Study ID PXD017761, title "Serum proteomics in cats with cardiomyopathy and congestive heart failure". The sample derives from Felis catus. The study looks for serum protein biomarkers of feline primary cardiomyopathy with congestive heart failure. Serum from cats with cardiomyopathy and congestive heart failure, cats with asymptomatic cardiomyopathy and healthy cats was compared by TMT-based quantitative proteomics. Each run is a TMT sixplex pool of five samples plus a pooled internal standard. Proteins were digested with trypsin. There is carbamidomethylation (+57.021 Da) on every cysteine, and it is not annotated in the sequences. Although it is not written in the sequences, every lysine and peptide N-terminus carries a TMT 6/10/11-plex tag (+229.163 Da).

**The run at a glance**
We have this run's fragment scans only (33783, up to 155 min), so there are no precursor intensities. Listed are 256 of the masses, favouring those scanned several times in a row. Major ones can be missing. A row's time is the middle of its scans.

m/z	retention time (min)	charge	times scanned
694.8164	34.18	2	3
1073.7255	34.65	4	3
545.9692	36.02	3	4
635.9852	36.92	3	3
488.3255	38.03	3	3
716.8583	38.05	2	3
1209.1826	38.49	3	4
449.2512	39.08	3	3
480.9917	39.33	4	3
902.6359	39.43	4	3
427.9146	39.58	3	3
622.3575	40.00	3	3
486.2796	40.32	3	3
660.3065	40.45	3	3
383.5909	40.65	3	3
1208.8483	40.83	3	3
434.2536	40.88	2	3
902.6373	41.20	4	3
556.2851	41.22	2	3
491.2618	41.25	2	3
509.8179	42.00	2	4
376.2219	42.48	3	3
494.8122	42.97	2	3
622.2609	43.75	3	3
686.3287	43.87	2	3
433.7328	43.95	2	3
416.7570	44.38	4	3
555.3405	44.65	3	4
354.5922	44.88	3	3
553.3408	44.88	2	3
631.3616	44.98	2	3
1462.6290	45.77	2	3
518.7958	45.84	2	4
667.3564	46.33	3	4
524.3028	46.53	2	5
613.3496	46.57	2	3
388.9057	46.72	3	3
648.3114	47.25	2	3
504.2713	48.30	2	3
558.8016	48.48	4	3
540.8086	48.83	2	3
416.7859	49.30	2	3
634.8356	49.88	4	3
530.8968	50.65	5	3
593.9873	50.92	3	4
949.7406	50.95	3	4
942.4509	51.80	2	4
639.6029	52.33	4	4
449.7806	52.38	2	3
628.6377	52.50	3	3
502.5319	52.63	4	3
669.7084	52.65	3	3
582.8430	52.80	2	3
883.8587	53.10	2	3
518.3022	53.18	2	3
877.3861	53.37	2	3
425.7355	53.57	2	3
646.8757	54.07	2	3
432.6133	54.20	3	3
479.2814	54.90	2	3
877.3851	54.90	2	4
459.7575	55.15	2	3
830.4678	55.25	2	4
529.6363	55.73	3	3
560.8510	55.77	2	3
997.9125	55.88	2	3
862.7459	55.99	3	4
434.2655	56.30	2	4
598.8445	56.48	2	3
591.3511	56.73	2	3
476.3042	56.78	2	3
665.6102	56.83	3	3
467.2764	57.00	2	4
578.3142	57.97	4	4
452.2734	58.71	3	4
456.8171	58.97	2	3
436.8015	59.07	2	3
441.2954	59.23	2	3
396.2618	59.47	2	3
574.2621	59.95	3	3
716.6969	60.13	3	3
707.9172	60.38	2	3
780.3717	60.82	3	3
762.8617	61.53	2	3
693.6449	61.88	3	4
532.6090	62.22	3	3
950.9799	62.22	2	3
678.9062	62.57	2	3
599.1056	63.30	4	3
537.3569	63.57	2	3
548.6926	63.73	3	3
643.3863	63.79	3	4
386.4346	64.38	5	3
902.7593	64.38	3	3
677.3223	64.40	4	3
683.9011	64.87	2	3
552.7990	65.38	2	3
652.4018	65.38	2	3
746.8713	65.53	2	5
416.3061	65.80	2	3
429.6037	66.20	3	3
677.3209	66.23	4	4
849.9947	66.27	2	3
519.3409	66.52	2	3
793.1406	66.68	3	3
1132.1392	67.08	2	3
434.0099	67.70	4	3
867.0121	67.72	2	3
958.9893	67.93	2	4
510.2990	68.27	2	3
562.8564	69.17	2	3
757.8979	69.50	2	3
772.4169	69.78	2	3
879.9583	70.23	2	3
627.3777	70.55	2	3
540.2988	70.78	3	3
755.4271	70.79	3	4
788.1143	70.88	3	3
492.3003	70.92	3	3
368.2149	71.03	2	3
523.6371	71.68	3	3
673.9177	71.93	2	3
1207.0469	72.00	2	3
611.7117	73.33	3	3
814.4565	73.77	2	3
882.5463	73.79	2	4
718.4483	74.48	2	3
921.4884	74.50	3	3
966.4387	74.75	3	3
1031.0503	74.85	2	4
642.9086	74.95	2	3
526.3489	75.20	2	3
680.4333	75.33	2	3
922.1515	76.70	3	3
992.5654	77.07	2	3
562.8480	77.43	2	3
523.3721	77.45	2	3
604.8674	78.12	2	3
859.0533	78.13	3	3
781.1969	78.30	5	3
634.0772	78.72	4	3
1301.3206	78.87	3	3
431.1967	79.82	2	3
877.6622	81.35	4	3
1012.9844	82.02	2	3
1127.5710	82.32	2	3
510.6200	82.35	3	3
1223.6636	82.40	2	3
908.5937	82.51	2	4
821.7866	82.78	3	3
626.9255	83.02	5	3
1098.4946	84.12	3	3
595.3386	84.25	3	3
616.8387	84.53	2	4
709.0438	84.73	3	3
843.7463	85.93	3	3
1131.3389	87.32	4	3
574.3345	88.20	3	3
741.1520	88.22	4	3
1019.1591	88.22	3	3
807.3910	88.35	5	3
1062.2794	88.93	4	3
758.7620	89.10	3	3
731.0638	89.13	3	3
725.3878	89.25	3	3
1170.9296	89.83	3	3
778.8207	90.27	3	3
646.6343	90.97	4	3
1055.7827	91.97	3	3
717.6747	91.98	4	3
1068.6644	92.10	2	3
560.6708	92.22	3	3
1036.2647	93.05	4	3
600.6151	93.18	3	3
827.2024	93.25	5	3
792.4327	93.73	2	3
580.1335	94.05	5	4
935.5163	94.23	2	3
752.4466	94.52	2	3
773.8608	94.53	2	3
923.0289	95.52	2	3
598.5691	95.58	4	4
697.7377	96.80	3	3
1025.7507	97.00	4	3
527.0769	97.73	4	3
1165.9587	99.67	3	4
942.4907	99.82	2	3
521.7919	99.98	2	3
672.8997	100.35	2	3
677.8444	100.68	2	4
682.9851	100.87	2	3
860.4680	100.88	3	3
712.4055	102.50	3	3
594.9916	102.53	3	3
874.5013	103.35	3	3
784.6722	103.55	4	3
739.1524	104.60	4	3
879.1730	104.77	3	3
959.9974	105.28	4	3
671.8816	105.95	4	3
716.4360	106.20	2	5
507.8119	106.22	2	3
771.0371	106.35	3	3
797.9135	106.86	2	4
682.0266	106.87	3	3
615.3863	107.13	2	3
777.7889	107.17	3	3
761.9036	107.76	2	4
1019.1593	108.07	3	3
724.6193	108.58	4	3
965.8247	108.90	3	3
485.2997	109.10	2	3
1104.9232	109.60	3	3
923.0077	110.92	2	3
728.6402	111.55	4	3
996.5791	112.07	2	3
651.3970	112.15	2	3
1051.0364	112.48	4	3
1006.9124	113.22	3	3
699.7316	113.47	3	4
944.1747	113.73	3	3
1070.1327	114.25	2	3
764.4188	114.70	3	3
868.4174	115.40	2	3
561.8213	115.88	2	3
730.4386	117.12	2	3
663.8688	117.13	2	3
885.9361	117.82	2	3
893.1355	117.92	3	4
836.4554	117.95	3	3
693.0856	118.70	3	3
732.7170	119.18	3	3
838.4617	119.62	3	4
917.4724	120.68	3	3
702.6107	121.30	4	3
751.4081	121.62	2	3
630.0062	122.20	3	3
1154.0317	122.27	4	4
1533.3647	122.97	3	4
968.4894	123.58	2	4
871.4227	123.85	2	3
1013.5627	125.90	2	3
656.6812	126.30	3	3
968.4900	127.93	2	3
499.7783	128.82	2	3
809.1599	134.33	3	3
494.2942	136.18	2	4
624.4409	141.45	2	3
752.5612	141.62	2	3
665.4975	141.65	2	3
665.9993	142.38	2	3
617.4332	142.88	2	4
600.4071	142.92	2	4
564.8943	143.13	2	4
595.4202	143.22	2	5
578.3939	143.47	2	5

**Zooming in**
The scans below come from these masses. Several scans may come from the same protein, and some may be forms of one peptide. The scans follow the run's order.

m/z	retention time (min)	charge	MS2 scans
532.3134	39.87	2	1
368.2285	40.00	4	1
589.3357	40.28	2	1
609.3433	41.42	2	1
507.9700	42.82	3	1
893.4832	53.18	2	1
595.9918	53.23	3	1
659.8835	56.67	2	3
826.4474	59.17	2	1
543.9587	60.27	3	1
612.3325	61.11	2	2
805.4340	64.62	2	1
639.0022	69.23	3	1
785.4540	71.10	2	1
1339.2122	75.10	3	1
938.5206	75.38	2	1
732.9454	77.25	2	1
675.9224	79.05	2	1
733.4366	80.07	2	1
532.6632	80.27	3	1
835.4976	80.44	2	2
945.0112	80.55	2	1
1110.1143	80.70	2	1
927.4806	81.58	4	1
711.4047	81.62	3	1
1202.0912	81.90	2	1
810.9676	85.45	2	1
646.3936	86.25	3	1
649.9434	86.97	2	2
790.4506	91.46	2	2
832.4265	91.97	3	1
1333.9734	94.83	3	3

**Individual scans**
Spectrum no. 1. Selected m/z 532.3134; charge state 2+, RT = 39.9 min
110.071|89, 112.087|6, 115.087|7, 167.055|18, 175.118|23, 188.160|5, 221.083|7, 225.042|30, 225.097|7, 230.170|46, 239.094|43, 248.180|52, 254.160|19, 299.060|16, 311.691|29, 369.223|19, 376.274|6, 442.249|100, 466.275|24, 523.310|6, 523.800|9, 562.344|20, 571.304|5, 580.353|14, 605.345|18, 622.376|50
Peak annotations: 175.118 (y1) | 369.223 (y3) | 622.376 (y5) | 311.691 (y5²⁺) | 442.249 (b2) | 254.160 (y2-H2O) | 605.345 (y5-NH3) | 523.310 (precursor-H2O²⁺) | 523.800 (precursor-NH3²⁺) | 112.087 (imm. R-NH3) | 230.170 (intact tag)
Best candidate: PDPRPPR, about even

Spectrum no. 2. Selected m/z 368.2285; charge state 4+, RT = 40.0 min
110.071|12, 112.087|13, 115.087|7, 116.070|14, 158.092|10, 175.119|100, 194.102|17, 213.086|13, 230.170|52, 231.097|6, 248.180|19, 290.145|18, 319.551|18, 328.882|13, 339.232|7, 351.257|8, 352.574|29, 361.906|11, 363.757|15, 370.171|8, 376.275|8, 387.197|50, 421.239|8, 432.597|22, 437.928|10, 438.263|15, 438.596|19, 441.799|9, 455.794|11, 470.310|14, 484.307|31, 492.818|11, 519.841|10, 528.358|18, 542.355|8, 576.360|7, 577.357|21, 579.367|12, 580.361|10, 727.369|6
Peak annotations: 175.119 (y1) | 290.145 (y2) | 387.197 (y3) | 194.102 (y3²⁺) | 727.369 (y7) | 492.818 (b5²⁺) | 328.882 (b5³⁺) | 542.355 (b6²⁺) | 361.906 (b6³⁺) | 432.597 (b8³⁺) | 158.092 (y1-NH3) | 370.171 (y3-NH3) | 363.757 (b2-NH3²⁺) | 455.794 (b4-NH3²⁺) | 484.307 (b5-NH3²⁺) | 213.086 (int PD) | 112.087 (imm. R-NH3) | 230.170 (intact tag)
Best candidate: KRPSGVPDR, almost certain
Protein: Ig lambda variable (A0A291NHA6)

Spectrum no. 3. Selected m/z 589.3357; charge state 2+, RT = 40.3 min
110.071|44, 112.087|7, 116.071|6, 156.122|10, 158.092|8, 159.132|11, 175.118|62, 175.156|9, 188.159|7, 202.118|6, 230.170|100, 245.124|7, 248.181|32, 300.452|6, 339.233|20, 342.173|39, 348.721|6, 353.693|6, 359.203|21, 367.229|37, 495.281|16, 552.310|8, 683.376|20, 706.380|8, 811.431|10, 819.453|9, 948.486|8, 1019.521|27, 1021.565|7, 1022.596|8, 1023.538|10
Peak annotations: 175.118 (y1) | 359.203 (y3) | 683.376 (y7) | 811.431 (y8) | 367.229 (b1) | 495.281 (b2) | 552.310 (b3) | 706.380 (b5) | 353.693 (b5²⁺) | 819.453 (b6) | 158.092 (y1-NH3) | 245.124 (y2-NH3) | 342.173 (y3-NH3) | 339.233 (a1) | 110.071 (imm. H) | 112.087 (imm. R-NH3) | 230.170 (intact tag)
Best candidate: HQGPGIPSR, almost certain
Protein: a variant or close relative of Ig lambda variable (A0A291NHA2)

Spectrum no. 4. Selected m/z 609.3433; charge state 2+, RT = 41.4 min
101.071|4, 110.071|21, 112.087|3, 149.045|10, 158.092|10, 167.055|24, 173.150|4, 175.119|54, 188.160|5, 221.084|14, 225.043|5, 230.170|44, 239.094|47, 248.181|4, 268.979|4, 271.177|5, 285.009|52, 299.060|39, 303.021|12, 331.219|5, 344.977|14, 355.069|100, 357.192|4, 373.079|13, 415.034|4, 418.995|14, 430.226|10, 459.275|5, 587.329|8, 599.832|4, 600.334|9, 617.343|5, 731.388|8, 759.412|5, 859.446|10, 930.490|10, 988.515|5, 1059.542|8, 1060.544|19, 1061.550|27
Peak annotations: 175.119 (y1) | 759.412 (y7) | 331.219 (b1) | 459.275 (b2) | 617.343 (b4) | 731.388 (b5) | 859.446 (b6) | 930.490 (b7) | 158.092 (y1-NH3) | 271.177 (y2-NH3) | 600.334 (precursor-H2O²⁺) | 101.071 (imm. Q) | 112.087 (imm. R-NH3) | 230.170 (intact tag)
Best candidate: TQGTNQALR, almost certain
Protein: Complement factor B (CFB, A0ABI7YSR0)

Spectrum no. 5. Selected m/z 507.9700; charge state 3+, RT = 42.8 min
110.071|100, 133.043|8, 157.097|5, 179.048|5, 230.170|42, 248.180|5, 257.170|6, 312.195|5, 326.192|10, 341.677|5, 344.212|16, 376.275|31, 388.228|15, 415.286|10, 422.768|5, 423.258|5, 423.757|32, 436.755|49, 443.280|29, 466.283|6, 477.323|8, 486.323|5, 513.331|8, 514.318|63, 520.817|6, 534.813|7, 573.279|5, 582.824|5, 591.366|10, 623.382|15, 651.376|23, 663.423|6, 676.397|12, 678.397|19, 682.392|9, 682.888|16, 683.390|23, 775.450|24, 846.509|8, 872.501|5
Peak annotations: 376.275 (y1) | 513.331 (y2) | 257.170 (y2²⁺) | 676.397 (y3) | 846.509 (b4) | 423.757 (b4²⁺) | 110.071 (imm. H) | 230.170 (intact tag)
Best candidate: KGSDYHK, highly likely
Protein: Complement factor B (CFB, A0ABI7YSR0)

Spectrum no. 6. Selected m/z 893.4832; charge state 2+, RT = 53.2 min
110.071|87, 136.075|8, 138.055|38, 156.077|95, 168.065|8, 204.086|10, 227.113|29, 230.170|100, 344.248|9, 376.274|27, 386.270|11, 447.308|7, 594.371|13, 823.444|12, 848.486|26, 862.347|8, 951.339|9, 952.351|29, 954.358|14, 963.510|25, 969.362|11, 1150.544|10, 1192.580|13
Peak annotations: 376.274 (y1) | 447.308 (y2) | 594.371 (y3) | 823.444 (y5) | 1150.544 (y8) | 386.270 (b1) | 848.486 (b5) | 963.510 (b6) | 1192.580 (b8) | 110.071 (imm. H) | 230.170 (intact tag)
Best candidate: RLHPDDNDFAK, almost certain
Protein: Lipocalin/cytosolic fatty-acid binding domain-containing protein (LOC109496317, A0ABI7VUI2)

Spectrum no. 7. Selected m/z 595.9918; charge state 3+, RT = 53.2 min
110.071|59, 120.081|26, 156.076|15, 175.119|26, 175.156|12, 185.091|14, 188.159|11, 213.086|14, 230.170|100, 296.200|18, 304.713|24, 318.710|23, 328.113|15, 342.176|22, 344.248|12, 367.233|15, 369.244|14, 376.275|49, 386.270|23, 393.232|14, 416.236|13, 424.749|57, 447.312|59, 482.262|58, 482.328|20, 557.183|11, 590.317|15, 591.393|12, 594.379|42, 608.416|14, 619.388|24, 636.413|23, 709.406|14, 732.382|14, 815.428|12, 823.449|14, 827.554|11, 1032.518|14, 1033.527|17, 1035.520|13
The same neutral mass as scan 6, at another charge and at about the same time. The peaks in common include scan 6's b1, y1, y2, y3 and y5.
Peak annotations: 376.275 (y1) | 447.312 (y2) | 594.379 (y3) | 709.406 (y4) | 823.449 (y5) | 386.270 (b1) | 636.413 (b3) | 318.710 (b3²⁺) | 367.233 (b4²⁺) | 424.749 (b5²⁺) | 482.262 (b6²⁺) | 482.328 (b2-NH3) | 619.388 (b3-NH3) | 416.236 (b5-NH3²⁺) | 608.416 (a3) | 590.317 (precursor-NH3³⁺) | 185.091 (int PD-CO) | 213.086 (int PD) | 328.113 (int PDD) | 557.183 (int PDDND) | 110.071 (imm. H) | 120.081 (imm. F) | 230.170 (intact tag)
Best candidate: RLHPDDNDFAK, almost certain
Protein: Lipocalin/cytosolic fatty-acid binding domain-containing protein (LOC109496317, A0ABI7VUI2)

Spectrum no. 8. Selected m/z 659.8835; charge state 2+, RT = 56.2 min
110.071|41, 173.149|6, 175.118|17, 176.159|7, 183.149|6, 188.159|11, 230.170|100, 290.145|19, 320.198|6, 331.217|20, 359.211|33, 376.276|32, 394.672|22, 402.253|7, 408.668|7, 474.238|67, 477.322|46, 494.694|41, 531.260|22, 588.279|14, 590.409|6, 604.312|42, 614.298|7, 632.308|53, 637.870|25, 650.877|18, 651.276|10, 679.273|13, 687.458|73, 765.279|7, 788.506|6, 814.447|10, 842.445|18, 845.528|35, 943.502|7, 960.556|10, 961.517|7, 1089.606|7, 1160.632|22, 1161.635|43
Peak annotations: 376.276 (y1) | 477.322 (y2) | 590.409 (y3) | 687.458 (y4) | 788.506 (y5) | 845.528 (y6) | 960.556 (y7) | 359.211 (b1) | 474.238 (b2) | 531.260 (b3) | 632.308 (b4) | 842.445 (b6) | 614.298 (b4-H2O) | 331.217 (a1) | 604.312 (a4) | 814.447 (a6) | 650.877 (precursor-H2O²⁺) | 230.170 (intact tag)
Best candidate: EDGTPITK, almost certain
Protein: Ig lambda variable (A0A291NHA2)

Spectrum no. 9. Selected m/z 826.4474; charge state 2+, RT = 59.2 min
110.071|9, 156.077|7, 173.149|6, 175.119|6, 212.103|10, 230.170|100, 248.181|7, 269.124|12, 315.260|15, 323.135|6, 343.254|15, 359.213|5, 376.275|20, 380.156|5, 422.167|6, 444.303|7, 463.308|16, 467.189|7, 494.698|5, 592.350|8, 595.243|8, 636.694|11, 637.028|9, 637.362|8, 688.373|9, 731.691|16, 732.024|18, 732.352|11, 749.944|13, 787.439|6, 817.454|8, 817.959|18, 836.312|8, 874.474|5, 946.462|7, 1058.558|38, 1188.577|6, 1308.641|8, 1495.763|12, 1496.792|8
Peak annotations: 376.275 (y1) | 463.308 (y2) | 592.350 (y3) | 1308.641 (y10) | 343.254 (b1) | 444.303 (b2) | 946.462 (b7) | 1188.577 (b9) | 315.260 (a1) | 230.170 (intact tag)
Best candidate: ITCGGNNIESK via the M+1 peak, almost certain
Protein: Ig-like domain-containing protein (A0ABI7YVX6)

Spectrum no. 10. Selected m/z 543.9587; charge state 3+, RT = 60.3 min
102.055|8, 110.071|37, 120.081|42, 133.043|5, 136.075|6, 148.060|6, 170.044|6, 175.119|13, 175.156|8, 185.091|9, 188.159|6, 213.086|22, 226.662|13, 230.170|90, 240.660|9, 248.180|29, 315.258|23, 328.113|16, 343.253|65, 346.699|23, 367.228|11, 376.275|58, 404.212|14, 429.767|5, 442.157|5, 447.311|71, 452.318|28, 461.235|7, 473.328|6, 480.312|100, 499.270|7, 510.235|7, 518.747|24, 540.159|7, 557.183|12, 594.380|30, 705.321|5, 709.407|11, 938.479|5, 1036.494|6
Relative to scan 6, this peptide measures about 156.10 Da lighter. The peaks in common include that scan's y1, y2 and y3. Moved by the same mass: scan 6's b8 to 1036.494 (b7 here).
Peak annotations: 376.275 (y1) | 447.311 (y2) | 594.380 (y3) | 709.407 (y4) | 938.479 (y6) | 343.253 (b1) | 480.312 (b2) | 240.660 (b2²⁺) | 346.699 (b4²⁺) | 404.212 (b5²⁺) | 461.235 (b6²⁺) | 1036.494 (b7) | 518.747 (b7²⁺) | 510.235 (b7-NH3²⁺) | 315.258 (a1) | 452.318 (a2) | 185.091 (int PD-CO) | 213.086 (int PD) | 328.113 (int PDD) | 442.157 (int PDDN) | 557.183 (int PDDND) | 110.071 (imm. H) | 120.081 (imm. F) | 230.170 (intact tag)
Best candidate: LHPDDNDFAK, almost certain
Protein: Lipocalin/cytosolic fatty-acid binding domain-containing protein (LOC109496317, A0ABI7VUI2)

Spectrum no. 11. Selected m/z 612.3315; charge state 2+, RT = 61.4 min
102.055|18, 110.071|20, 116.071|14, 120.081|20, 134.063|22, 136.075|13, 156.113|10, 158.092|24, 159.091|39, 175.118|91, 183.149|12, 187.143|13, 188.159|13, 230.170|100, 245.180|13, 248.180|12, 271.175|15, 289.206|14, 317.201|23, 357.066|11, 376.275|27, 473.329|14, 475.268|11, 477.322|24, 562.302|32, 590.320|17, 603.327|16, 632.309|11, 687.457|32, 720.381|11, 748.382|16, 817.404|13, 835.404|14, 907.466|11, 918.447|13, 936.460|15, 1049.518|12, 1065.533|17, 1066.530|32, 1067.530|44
Peak annotations: 175.118 (y1) | 907.466 (y8) | 317.201 (b1) | 475.268 (b3) | 562.302 (b4) | 748.382 (b5) | 936.460 (b7) | 158.092 (y1-NH3) | 271.175 (y2-NH3) | 817.404 (b6-H2O) | 918.447 (b7-H2O) | 289.206 (a1) | 720.381 (a5) | 603.327 (precursor-H2O²⁺) | 159.091 (imm. W) | 230.170 (intact tag)
Best candidate: STGSWSTLR, almost certain
Protein: Complement factor B (CFB, A0ABI7YSR0)

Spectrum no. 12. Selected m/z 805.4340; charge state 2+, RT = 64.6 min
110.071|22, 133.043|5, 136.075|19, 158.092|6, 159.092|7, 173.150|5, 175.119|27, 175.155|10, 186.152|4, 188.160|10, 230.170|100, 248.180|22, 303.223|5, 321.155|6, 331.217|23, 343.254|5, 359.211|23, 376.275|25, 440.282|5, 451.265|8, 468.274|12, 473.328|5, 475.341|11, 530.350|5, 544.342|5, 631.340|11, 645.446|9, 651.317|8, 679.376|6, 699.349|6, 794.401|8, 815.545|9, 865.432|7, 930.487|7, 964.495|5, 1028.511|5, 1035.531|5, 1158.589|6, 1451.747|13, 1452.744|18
Peak annotations: 175.119 (y1) | 451.265 (y3) | 679.376 (y5) | 359.211 (b1) | 930.487 (b6) | 1158.589 (b8) | 158.092 (y1-NH3) | 321.155 (y2-NH3) | 331.217 (a1) | 468.274 (a2) | 110.071 (imm. H) | 136.075 (imm. Y) | 230.170 (intact tag)
Best candidate: EHSLFSLDLYR via the M+1 peak, about even
Protein: Probable RNA-binding protein 46 (RBM46, A0ABI7YT47), if the peptide is right

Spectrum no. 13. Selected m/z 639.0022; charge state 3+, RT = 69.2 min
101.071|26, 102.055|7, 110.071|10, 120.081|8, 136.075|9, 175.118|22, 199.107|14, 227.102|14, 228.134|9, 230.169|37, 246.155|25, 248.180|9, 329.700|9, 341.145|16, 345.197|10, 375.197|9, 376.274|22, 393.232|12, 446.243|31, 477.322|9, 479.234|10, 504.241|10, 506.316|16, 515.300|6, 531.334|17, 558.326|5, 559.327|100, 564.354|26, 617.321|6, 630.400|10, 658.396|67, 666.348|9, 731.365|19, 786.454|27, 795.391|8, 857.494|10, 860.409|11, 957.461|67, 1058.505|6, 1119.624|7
Peak annotations: 175.118 (y1) | 246.155 (y2) | 375.197 (y3) | 504.241 (y4) | 617.321 (y5) | 731.365 (y6) | 860.409 (y7) | 957.461 (y8) | 479.234 (y8²⁺) | 1058.505 (y9) | 345.197 (b1) | 446.243 (b2) | 559.327 (b3) | 658.396 (b4) | 786.454 (b5) | 857.494 (b6) | 531.334 (a3) | 630.400 (a4) | 199.107 (int TP) | 227.102 (int PE) | 228.134 (int VQ) | 341.145 (int PEN) | 101.071 (imm. Q) | 102.055 (imm. E) | 230.169 (intact tag)
Best candidate: DTLVQATPENIEEAR, almost certain
Protein: Inter-alpha-trypsin inhibitor heavy chain H3 (ITIH3, A0ABI8ADJ3)

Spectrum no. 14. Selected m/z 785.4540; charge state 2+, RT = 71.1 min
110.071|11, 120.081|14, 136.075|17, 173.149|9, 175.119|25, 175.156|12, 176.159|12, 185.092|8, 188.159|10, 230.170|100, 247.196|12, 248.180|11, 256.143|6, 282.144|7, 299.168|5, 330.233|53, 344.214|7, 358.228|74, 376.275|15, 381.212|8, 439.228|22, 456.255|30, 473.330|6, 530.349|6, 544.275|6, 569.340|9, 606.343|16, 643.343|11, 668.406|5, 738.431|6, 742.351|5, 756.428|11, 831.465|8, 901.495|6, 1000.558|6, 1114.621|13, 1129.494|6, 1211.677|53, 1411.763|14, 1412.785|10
Peak annotations: 175.119 (y1) | 1114.621 (y10) | 1211.677 (y11) | 606.343 (y11²⁺) | 358.228 (b1) | 330.233 (a1) | 282.144 (int PPS) | 230.170 (intact tag)
Best candidate: QPPSGEMVLIIR via the M+1 peak, about even
Protein: Ig-like domain-containing protein (A0ABI7XDS4), if the peptide is right

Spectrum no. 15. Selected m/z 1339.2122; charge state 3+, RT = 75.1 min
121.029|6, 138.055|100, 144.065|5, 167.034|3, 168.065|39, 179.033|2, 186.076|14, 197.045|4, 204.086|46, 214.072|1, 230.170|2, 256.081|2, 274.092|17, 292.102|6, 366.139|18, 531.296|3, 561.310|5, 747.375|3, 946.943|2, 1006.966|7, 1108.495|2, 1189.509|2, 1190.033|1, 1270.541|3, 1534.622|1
Peak annotations: 561.310 (y4) | 747.375 (y6) | 531.296 (b3) | 138.055 (oxonium HexNAc fragment) | 144.065 (oxonium HexNAc fragment) | 168.065 (oxonium HexNAc-2H2O) | 186.076 (oxonium HexNAc-H2O) | 204.086 (oxonium HexNAc) | 274.092 (oxonium NeuAc-H2O) | 292.102 (oxonium NeuAc) | 366.139 (oxonium HexHexNAc) | 1006.966 (Y1²⁺) | 1108.495 (Y2²⁺) | 1189.509 (Y3²⁺) | 1270.541 (Y4²⁺) | 230.170 (intact tag)
Best candidate: VSDEN[+2204.7724]SSDADWVTR via the M+1 peak, highly likely
Protein: Complement factor B (CFB, A0ABI7YSR0)

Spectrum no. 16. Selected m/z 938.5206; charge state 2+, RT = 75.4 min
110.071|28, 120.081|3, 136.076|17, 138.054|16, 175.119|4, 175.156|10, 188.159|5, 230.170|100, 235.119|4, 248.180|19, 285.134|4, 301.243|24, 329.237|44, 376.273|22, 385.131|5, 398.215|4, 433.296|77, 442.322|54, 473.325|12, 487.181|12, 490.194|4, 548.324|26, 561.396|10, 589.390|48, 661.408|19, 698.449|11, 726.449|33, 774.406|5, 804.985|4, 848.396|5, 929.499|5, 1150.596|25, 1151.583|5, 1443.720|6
Peak annotations: 376.273 (y1) | 433.296 (y2) | 548.324 (y3) | 661.408 (y4) | 1150.596 (y8) | 774.406 (y11²⁺) | 329.237 (b1) | 442.322 (b2) | 589.390 (b3) | 726.449 (b4) | 301.243 (a1) | 561.396 (a3) | 698.449 (a4) | 235.119 (int HP) | 285.134 (int FH) | 398.215 (int LFH) | 490.194 (int PNYD) | 110.071 (imm. H) | 120.081 (imm. F) | 136.076 (imm. Y) | 230.170 (intact tag)
Best candidate: VLFHPNYDIN[+0.9840]GK, almost certain
Protein: Complement factor B (CFB, A0ABI7YSR0)

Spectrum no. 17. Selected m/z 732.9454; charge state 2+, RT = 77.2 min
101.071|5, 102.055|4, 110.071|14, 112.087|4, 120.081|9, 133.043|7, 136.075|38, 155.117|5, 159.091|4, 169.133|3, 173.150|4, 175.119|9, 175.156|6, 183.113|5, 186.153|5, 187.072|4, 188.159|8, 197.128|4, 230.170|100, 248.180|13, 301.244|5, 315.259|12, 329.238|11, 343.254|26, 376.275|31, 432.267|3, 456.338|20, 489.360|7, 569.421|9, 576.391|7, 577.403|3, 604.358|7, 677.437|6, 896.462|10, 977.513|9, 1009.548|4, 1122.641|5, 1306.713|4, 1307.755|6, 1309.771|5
Peak annotations: 376.275 (y1) | 604.358 (y3) | 896.462 (y5) | 1009.548 (y6) | 1122.641 (y7) | 343.254 (b1) | 456.338 (b2) | 569.421 (b3) | 315.259 (a1) | 102.055 (imm. E) | 136.075 (imm. Y) | 230.170 (intact tag)
Best candidate: LLIYENNK, almost certain
Protein: Ig lambda variable (A0A291NH73)

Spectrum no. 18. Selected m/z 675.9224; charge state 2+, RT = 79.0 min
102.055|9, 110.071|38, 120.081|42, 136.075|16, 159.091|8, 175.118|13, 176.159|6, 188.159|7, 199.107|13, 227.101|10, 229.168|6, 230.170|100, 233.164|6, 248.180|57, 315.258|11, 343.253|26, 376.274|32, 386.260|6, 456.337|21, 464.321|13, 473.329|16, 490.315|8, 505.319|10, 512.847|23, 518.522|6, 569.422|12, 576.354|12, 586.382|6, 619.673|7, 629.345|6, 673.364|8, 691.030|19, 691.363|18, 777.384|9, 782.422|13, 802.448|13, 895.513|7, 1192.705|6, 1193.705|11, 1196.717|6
Peak annotations: 376.274 (y1) | 490.315 (y2) | 782.422 (y4) | 895.513 (y5) | 343.253 (b1) | 456.337 (b2) | 569.422 (b3) | 315.258 (a1) | 102.055 (imm. E) | 136.075 (imm. Y) | 230.170 (intact tag)
Best candidate: LLIYENK, almost certain
Protein: Ig lambda variable (A0A291NHA6)

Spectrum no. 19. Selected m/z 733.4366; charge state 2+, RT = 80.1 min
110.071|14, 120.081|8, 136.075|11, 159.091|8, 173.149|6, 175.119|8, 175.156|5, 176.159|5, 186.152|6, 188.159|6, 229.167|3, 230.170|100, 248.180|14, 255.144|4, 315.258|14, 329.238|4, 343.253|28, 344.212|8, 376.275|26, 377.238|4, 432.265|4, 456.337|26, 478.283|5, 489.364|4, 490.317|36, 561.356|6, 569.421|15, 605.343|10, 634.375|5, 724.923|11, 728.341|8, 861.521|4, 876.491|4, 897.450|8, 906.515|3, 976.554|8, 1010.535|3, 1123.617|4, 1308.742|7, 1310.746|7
Against scan 17, the neutral mass is about 0.98 Da heavier. Recurring here: that scan's b1, b2, b3 and y1. Shifted by that mass: that scan's y3 to 605.343, y5 to 897.450, y6 to 1010.535, y7 to 1123.617.
Peak annotations: 376.275 (y1) | 490.317 (y2) | 605.343 (y3) | 897.450 (y5) | 1010.535 (y6) | 1123.617 (y7) | 343.253 (b1) | 456.337 (b2) | 569.421 (b3) | 861.521 (b5) | 976.554 (b6) | 315.258 (a1) | 724.923 (precursor-NH3²⁺) | 136.075 (imm. Y) | 230.170 (intact tag)
Best candidate: LLIYEN[+0.9840]NK, almost certain
Protein: Ig lambda variable (A0A291NH73)

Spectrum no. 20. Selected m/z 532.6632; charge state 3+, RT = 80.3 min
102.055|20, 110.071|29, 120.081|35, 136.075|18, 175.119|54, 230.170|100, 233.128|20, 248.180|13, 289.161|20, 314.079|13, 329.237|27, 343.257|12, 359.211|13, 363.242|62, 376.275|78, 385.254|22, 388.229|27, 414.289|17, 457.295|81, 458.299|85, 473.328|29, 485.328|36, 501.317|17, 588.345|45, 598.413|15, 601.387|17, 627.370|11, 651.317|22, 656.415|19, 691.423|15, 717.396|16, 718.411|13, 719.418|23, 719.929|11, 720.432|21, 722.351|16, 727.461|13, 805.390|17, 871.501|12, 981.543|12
Peak annotations: 175.119 (y1) | 385.254 (y3) | 363.242 (y6²⁺) | 627.370 (y12²⁺) | 343.257 (b1) | 414.289 (b2) | 485.328 (b3) | 598.413 (b4) | 871.501 (b7) | 981.543 (y9-NH3) | 230.170 (intact tag)
Best candidate: LAALSADALRPLR, almost certain
Protein: Insulin like growth factor binding protein acid labile subunit (IGFALS, A0ABI7WBJ0)

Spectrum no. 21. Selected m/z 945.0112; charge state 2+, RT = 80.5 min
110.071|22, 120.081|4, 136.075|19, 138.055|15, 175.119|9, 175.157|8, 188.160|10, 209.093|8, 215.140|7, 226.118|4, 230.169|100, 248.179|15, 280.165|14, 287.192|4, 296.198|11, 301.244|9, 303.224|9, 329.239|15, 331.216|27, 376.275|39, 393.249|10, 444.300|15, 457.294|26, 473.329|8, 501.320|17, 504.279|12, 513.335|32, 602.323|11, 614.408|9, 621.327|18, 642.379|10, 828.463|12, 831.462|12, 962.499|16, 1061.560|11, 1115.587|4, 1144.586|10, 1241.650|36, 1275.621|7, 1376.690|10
Peak annotations: 376.275 (y1) | 513.335 (y2) | 642.379 (y3) | 828.463 (y4) | 1115.587 (y7) | 1275.621 (y8) | 331.216 (b1) | 444.300 (b2) | 501.320 (b3) | 614.408 (b4) | 831.462 (b6) | 962.499 (b7) | 1061.560 (b8) | 1376.690 (b10) | 303.224 (a1) | 473.329 (a3) | 110.071 (imm. H) | 230.169 (intact tag)
Best candidate: TLGLCGMVWEHK, almost certain
Protein: Complement factor B (CFB, A0ABI7YSR0)

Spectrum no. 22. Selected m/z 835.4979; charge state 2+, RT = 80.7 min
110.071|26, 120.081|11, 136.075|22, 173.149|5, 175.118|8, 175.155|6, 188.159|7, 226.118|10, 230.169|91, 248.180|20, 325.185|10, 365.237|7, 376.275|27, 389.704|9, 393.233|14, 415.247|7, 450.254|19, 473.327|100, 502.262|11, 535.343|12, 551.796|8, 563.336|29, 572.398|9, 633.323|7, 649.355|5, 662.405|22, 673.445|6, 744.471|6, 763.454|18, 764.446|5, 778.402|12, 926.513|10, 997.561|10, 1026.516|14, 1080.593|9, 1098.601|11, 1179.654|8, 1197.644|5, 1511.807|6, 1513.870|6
Peak annotations: 376.275 (y1) | 473.327 (y2) | 572.398 (y3) | 673.445 (y4) | 744.471 (y5) | 393.233 (b1) | 450.254 (b2) | 563.336 (b3) | 662.405 (b4) | 763.454 (b5) | 926.513 (b6) | 997.561 (b7) | 1098.601 (b8) | 1080.593 (b8-H2O) | 1179.654 (b9-H2O) | 365.237 (a1) | 535.343 (a3) | 136.075 (imm. Y) | 230.169 (intact tag)
Best candidate: YGLVTYATVPK, almost certain
Protein: Complement factor B (CFB, A0ABI7YSR0)

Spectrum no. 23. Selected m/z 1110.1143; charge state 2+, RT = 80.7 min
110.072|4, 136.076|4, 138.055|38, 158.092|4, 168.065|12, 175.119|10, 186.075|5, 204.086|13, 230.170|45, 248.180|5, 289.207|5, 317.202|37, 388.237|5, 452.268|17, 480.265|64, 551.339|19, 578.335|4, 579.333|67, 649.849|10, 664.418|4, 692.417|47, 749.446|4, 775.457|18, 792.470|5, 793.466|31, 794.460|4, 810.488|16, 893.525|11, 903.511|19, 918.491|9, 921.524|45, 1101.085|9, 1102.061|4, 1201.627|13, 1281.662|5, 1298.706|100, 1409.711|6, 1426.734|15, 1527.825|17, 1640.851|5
Peak annotations: 175.119 (y1) | 1298.706 (y13) | 1527.825 (y15) | 317.202 (b1) | 480.265 (b2) | 579.333 (b3) | 692.417 (b4) | 793.466 (b5) | 921.524 (b6) | 158.092 (y1-NH3) | 775.457 (b5-H2O) | 903.511 (b6-H2O) | 289.207 (a1) | 452.268 (a2) | 551.339 (a3) | 893.525 (a6) | 136.076 (imm. Y) | 230.170 (intact tag)
Best candidate: SYVLTQPPSVSVSLGQTAR, highly likely
Protein: Ig-like domain-containing protein (A0ABI7YVX6)

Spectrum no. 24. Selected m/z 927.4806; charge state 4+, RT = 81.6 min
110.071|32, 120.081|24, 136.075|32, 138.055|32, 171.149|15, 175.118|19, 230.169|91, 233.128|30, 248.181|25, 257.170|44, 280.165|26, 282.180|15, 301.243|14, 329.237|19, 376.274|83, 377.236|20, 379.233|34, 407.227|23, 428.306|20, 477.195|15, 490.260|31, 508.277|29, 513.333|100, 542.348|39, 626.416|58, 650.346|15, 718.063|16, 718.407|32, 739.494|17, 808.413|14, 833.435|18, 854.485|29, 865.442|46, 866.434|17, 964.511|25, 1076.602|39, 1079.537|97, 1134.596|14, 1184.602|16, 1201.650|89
Peak annotations: 376.274 (y1) | 513.333 (y2) | 257.170 (y2²⁺) | 626.416 (y3) | 739.494 (y4) | 1076.602 (y16²⁺) | 718.063 (y16³⁺) | 377.236 (b1) | 650.346 (b3) | 808.413 (b5) | 865.442 (b6) | 964.511 (b7) | 1079.537 (b8) | 477.195 (int DPYT) | 110.071 (imm. H) | 120.081 (imm. F) | 136.075 (imm. Y) | 230.169 (intact tag)
Best candidate: FLCTGGVDPYTDPNTCKGDSGGPLIIHK, highly likely
Protein: Complement factor B (CFB, A0ABI7YSR0)

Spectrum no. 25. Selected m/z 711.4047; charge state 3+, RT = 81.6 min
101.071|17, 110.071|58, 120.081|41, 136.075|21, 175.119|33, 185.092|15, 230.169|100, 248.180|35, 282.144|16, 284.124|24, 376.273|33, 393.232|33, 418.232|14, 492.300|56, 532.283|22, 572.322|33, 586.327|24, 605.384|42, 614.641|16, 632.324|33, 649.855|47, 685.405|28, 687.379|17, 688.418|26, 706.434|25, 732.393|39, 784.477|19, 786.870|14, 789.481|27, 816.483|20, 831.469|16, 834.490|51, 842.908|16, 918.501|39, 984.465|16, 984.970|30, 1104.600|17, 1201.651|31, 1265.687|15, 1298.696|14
Compared with scan 23, the neutral mass is about 87.02 Da lighter. Recurring here: that scan's y1 and y13. Shifted by that mass: that scan's b3 to 492.300 (b2 here), b4 to 605.384 (b3 here), b5 to 706.434 (b4 here), b6 to 834.490 (b5 here).
Peak annotations: 175.119 (y1) | 532.283 (y5) | 732.393 (y7) | 831.469 (y8) | 918.501 (y9) | 1104.600 (y11) | 1201.651 (y12) | 1298.696 (y13) | 649.855 (y13²⁺) | 393.232 (b1) | 492.300 (b2) | 605.384 (b3) | 706.434 (b4) | 834.490 (b5) | 688.418 (b4-H2O) | 816.483 (b5-H2O) | 185.092 (int PS) | 282.144 (int PPS) | 101.071 (imm. Q) | 136.075 (imm. Y) | 230.169 (intact tag)
Best candidate: YVLTQPPSVSVSLGQTAR, almost certain
Protein: Ig-like domain-containing protein (A0ABI7YVX6)

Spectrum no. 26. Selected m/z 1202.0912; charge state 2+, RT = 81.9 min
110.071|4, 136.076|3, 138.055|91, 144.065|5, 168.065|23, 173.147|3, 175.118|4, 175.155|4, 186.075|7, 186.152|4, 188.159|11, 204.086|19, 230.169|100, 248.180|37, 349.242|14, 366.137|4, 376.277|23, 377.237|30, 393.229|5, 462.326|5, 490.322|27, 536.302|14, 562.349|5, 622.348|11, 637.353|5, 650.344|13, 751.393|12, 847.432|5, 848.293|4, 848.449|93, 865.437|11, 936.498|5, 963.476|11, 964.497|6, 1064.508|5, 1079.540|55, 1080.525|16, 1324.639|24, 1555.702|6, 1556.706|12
Compared with scan 24, the neutral mass is about 1303.73 Da lighter. Recurring here: that scan's b1, b3, b6, b7, b8 and y1.
Peak annotations: 376.277 (y1) | 536.302 (y2) | 637.353 (y3) | 848.449 (y5) | 963.476 (y6) | 1064.508 (y7) | 1324.639 (y9) | 377.237 (b1) | 490.322 (b2) | 650.344 (b3) | 751.393 (b4) | 865.437 (b6) | 964.497 (b7) | 1079.540 (b8) | 1555.702 (b12) | 847.432 (b6-H2O) | 349.242 (a1) | 462.326 (a2) | 622.348 (a3) | 136.076 (imm. Y) | 230.169 (intact tag)
Best candidate: FLCTGGVDPYTDPNTCK, almost certain
Protein: Complement factor B (CFB, A0ABI7YSR0)

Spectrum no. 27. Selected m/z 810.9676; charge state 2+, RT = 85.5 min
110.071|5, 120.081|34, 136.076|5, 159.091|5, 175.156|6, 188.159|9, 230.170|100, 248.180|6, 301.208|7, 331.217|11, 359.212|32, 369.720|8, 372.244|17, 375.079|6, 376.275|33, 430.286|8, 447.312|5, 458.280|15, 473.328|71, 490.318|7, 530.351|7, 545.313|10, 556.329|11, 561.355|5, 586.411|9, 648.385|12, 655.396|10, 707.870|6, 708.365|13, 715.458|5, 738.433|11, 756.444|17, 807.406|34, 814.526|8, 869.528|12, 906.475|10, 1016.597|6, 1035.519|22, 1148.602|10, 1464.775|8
Peak annotations: 376.275 (y1) | 473.328 (y2) | 586.411 (y3) | 715.458 (y4) | 814.526 (y5) | 359.212 (b1) | 458.280 (b2) | 545.313 (b3) | 807.406 (b5) | 906.475 (b6) | 1035.519 (b7) | 1148.602 (b8) | 331.217 (a1) | 430.286 (a2) | 120.081 (imm. F) | 230.170 (intact tag)
Best candidate: EVSFDVELPK, almost certain
Protein: Inter-alpha-trypsin inhibitor heavy chain H3 (ITIH3, A0ABI8ADJ3)

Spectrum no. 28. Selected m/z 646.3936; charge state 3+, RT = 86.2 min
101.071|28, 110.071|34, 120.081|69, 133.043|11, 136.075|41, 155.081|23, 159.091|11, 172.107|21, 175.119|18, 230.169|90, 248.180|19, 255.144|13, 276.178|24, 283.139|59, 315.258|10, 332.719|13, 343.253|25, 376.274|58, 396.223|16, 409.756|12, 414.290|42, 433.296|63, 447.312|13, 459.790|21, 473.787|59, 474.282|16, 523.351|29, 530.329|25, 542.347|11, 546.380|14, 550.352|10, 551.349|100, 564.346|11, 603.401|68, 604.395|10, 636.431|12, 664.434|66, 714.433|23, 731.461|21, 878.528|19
Peak annotations: 376.274 (y1) | 433.296 (y2) | 546.380 (y3) | 603.401 (y4) | 731.461 (y5) | 878.528 (y6) | 343.253 (b1) | 414.290 (b2) | 551.349 (b3) | 276.178 (b3²⁺) | 664.434 (b4) | 332.719 (b4²⁺) | 409.756 (b6²⁺) | 473.787 (b7²⁺) | 530.329 (b8²⁺) | 714.433 (y5-NH3) | 315.258 (a1) | 523.351 (a3) | 155.081 (int PG) | 283.139 (int PGQ) | 396.223 (int LPGQ) | 101.071 (imm. Q) | 110.071 (imm. H) | 120.081 (imm. F) | 230.169 (intact tag)
Best candidate: LAHLPGQLFQGLGK, almost certain
Protein: Insulin like growth factor binding protein acid labile subunit (IGFALS, A0ABI7WBJ0)

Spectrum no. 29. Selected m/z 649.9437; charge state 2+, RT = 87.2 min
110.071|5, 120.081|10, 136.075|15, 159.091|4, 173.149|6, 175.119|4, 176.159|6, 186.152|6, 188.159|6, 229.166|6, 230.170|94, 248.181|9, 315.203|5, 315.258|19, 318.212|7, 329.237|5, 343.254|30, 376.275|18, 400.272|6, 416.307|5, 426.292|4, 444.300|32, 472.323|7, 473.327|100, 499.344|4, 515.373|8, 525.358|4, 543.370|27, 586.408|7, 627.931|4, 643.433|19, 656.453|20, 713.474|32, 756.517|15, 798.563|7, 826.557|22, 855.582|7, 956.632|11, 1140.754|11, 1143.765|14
Peak annotations: 376.275 (y1) | 473.327 (y2) | 586.408 (y3) | 643.433 (y4) | 756.517 (y5) | 855.582 (y6) | 956.632 (y7) | 343.254 (b1) | 444.300 (b2) | 543.370 (b3) | 656.453 (b4) | 713.474 (b5) | 826.557 (b6) | 426.292 (b2-H2O) | 525.358 (b3-H2O) | 315.258 (a1) | 416.307 (a2) | 515.373 (a3) | 798.563 (a6) | 230.170 (intact tag)
Best candidate: LTVLGLPK, almost certain
Protein: Ig lambda variable (A0A291NHA2)

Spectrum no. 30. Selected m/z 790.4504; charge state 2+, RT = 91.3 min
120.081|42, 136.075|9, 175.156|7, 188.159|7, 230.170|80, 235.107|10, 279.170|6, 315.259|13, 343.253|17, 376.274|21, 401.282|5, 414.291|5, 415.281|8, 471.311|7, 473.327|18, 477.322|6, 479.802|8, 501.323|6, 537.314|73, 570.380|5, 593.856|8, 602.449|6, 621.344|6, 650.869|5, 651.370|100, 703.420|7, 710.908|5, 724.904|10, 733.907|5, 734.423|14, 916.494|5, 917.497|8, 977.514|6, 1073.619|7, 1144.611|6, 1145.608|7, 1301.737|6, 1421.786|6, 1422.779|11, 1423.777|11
Peak annotations: 279.170 (y2) | 343.253 (b1) | 479.802 (b4²⁺) | 1073.619 (b5) | 537.314 (b5²⁺) | 593.856 (b6²⁺) | 1301.737 (b7) | 651.370 (b7²⁺) | 724.904 (b8²⁺) | 315.259 (a1) | 120.081 (imm. F) | 230.170 (intact tag)
Best candidate: LKEEDLDFL, more likely than not
Protein: Complement factor B (CFB, A0ABI7YSR0), if the peptide is right

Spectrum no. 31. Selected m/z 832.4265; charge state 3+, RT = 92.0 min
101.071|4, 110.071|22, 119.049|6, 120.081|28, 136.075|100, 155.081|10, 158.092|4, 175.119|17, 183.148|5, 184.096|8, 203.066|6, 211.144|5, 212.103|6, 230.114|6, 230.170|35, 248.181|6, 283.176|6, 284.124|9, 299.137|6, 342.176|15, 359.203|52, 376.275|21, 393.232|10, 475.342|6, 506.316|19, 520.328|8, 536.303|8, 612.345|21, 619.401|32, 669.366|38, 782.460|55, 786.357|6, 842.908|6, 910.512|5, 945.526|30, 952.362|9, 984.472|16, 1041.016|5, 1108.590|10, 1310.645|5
Peak annotations: 175.119 (y1) | 359.203 (y3) | 612.345 (y6) | 669.366 (y7) | 910.512 (y9) | 393.232 (b1) | 506.316 (b2) | 619.401 (b3) | 782.460 (b4) | 945.526 (b5) | 1108.590 (b6) | 1310.645 (b8) | 158.092 (y1-NH3) | 342.176 (y3-NH3) | 155.081 (int GP) | 203.066 (int SD) | 212.103 (int GPG) | 230.114 (int TQ) | 101.071 (imm. Q) | 136.075 (imm. Y) | 230.170 (intact tag)
Best candidate: YLLYYYSDSSTQLGPGVPSR, almost certain
Protein: Ig lambda variable (A0A291NHA2)

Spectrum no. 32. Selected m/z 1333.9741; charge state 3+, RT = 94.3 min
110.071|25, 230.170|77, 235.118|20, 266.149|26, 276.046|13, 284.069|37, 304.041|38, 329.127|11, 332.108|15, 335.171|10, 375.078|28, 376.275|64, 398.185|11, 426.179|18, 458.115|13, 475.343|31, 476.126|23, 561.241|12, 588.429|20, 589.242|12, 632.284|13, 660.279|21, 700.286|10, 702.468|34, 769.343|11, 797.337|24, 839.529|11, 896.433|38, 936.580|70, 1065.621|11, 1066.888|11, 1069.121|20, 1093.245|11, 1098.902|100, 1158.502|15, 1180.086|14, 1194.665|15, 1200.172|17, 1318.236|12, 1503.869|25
Peak annotations: none
Best candidate: no reliable match

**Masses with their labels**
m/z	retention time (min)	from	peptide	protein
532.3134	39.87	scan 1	PDPRPPR (uncertain)	-
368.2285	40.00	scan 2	KRPSGVPDR	Ig lambda variable (A0A291NHA6)
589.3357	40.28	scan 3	HQGPGIPSR	a variant or close relative of Ig lambda variable (A0A291NHA2)
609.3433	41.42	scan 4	TQGTNQALR	CFB
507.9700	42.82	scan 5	KGSDYHK	CFB
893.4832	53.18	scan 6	RLHPDDNDFAK	Lipocalin/cytosolic fatty-acid binding domain-containing protein (A0ABI7VUI2)
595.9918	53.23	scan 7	RLHPDDNDFAK	Lipocalin/cytosolic fatty-acid binding domain-containing protein (A0ABI7VUI2)
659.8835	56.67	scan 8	EDGTPITK	Ig lambda variable (A0A291NHA2)
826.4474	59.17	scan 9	ITCGGNNIESK via the M+1 peak	Ig-like domain-containing protein (A0ABI7YVX6)
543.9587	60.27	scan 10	LHPDDNDFAK	Lipocalin/cytosolic fatty-acid binding domain-containing protein (A0ABI7VUI2)
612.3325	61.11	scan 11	STGSWSTLR	CFB
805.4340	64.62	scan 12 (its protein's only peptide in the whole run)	EHSLFSLDLYR via the M+1 peak (uncertain)	RBM46, if the peptide is right (rests on one peptide)
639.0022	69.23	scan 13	DTLVQATPENIEEAR	ITIH3
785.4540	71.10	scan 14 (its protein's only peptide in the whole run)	QPPSGEMVLIIR via the M+1 peak (uncertain)	Ig-like domain-containing protein (A0ABI7XDS4), if the peptide is right (rests on one peptide)
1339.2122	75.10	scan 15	VSDEN[+2204.7724]SSDADWVTR via the M+1 peak	CFB
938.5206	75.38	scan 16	VLFHPNYDIN[+0.9840]GK	CFB
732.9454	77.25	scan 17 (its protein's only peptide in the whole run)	LLIYENNK	Ig lambda variable (A0A291NH73) (rests on one peptide)
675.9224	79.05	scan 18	LLIYENK	Ig lambda variable (A0A291NHA6)
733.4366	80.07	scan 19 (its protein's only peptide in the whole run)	LLIYEN[+0.9840]NK	Ig lambda variable (A0A291NH73) (rests on one peptide)
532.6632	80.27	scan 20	LAALSADALRPLR	IGFALS
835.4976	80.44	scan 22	YGLVTYATVPK	CFB
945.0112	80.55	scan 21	TLGLCGMVWEHK	CFB
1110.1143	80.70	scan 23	SYVLTQPPSVSVSLGQTAR	Ig-like domain-containing protein (A0ABI7YVX6)
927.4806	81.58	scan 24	FLCTGGVDPYTDPNTCKGDSGGPLIIHK	CFB
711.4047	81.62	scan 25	YVLTQPPSVSVSLGQTAR	Ig-like domain-containing protein (A0ABI7YVX6)
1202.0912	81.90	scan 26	FLCTGGVDPYTDPNTCK	CFB
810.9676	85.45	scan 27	EVSFDVELPK	ITIH3
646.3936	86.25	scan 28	LAHLPGQLFQGLGK	IGFALS
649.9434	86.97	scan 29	LTVLGLPK	Ig lambda variable (A0A291NHA2)
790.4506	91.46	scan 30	LKEEDLDFL (uncertain)	CFB, if the peptide is right
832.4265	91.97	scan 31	YLLYYYSDSSTQLGPGVPSR	Ig lambda variable (A0A291NHA2)
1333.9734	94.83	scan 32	unknown	-

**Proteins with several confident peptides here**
- Scans 2 and 18: 2 peptides of Ig lambda variable (A0A291NHA6). These scans cover residues 66-81 of its 191 residues.
- Scans 3, 8, 29 and 31: 4 peptides of Ig lambda variable (A0A291NHA2) or of its close relatives.
- Scans 4, 5, 11, 15, 16, 21, 22, 24 and 26: 9 peptides of Complement factor B (CFB, A0ABI7YSR0). These scans cover residues 78-86, 309-319, 324-337, 474-492, 553-564, 600-608 and 683-710 of its 767 residues. Scan 30 may belong here too.
- Scans 6, 7 and 10: 2 peptides of Lipocalin/cytosolic fatty-acid binding domain-containing protein (LOC109496317, A0ABI7VUI2). These scans cover residues 156-166 of its 200 residues.
- Scans 9, 23 and 25: 3 peptides of Ig-like domain-containing protein (A0ABI7YVX6). These scans cover residues 20-49 of its 171 residues.
- Scans 13 and 27: 2 peptides of Inter-alpha-trypsin inhibitor heavy chain H3 (ITIH3, A0ABI8ADJ3). These scans cover residues 69-78 and 327-341 of its 884 residues.
- Scans 20 and 28: 2 peptides of Insulin like growth factor binding protein acid labile subunit (IGFALS, A0ABI7WBJ0). These scans cover residues 613-626 and 637-649 of its 772 residues.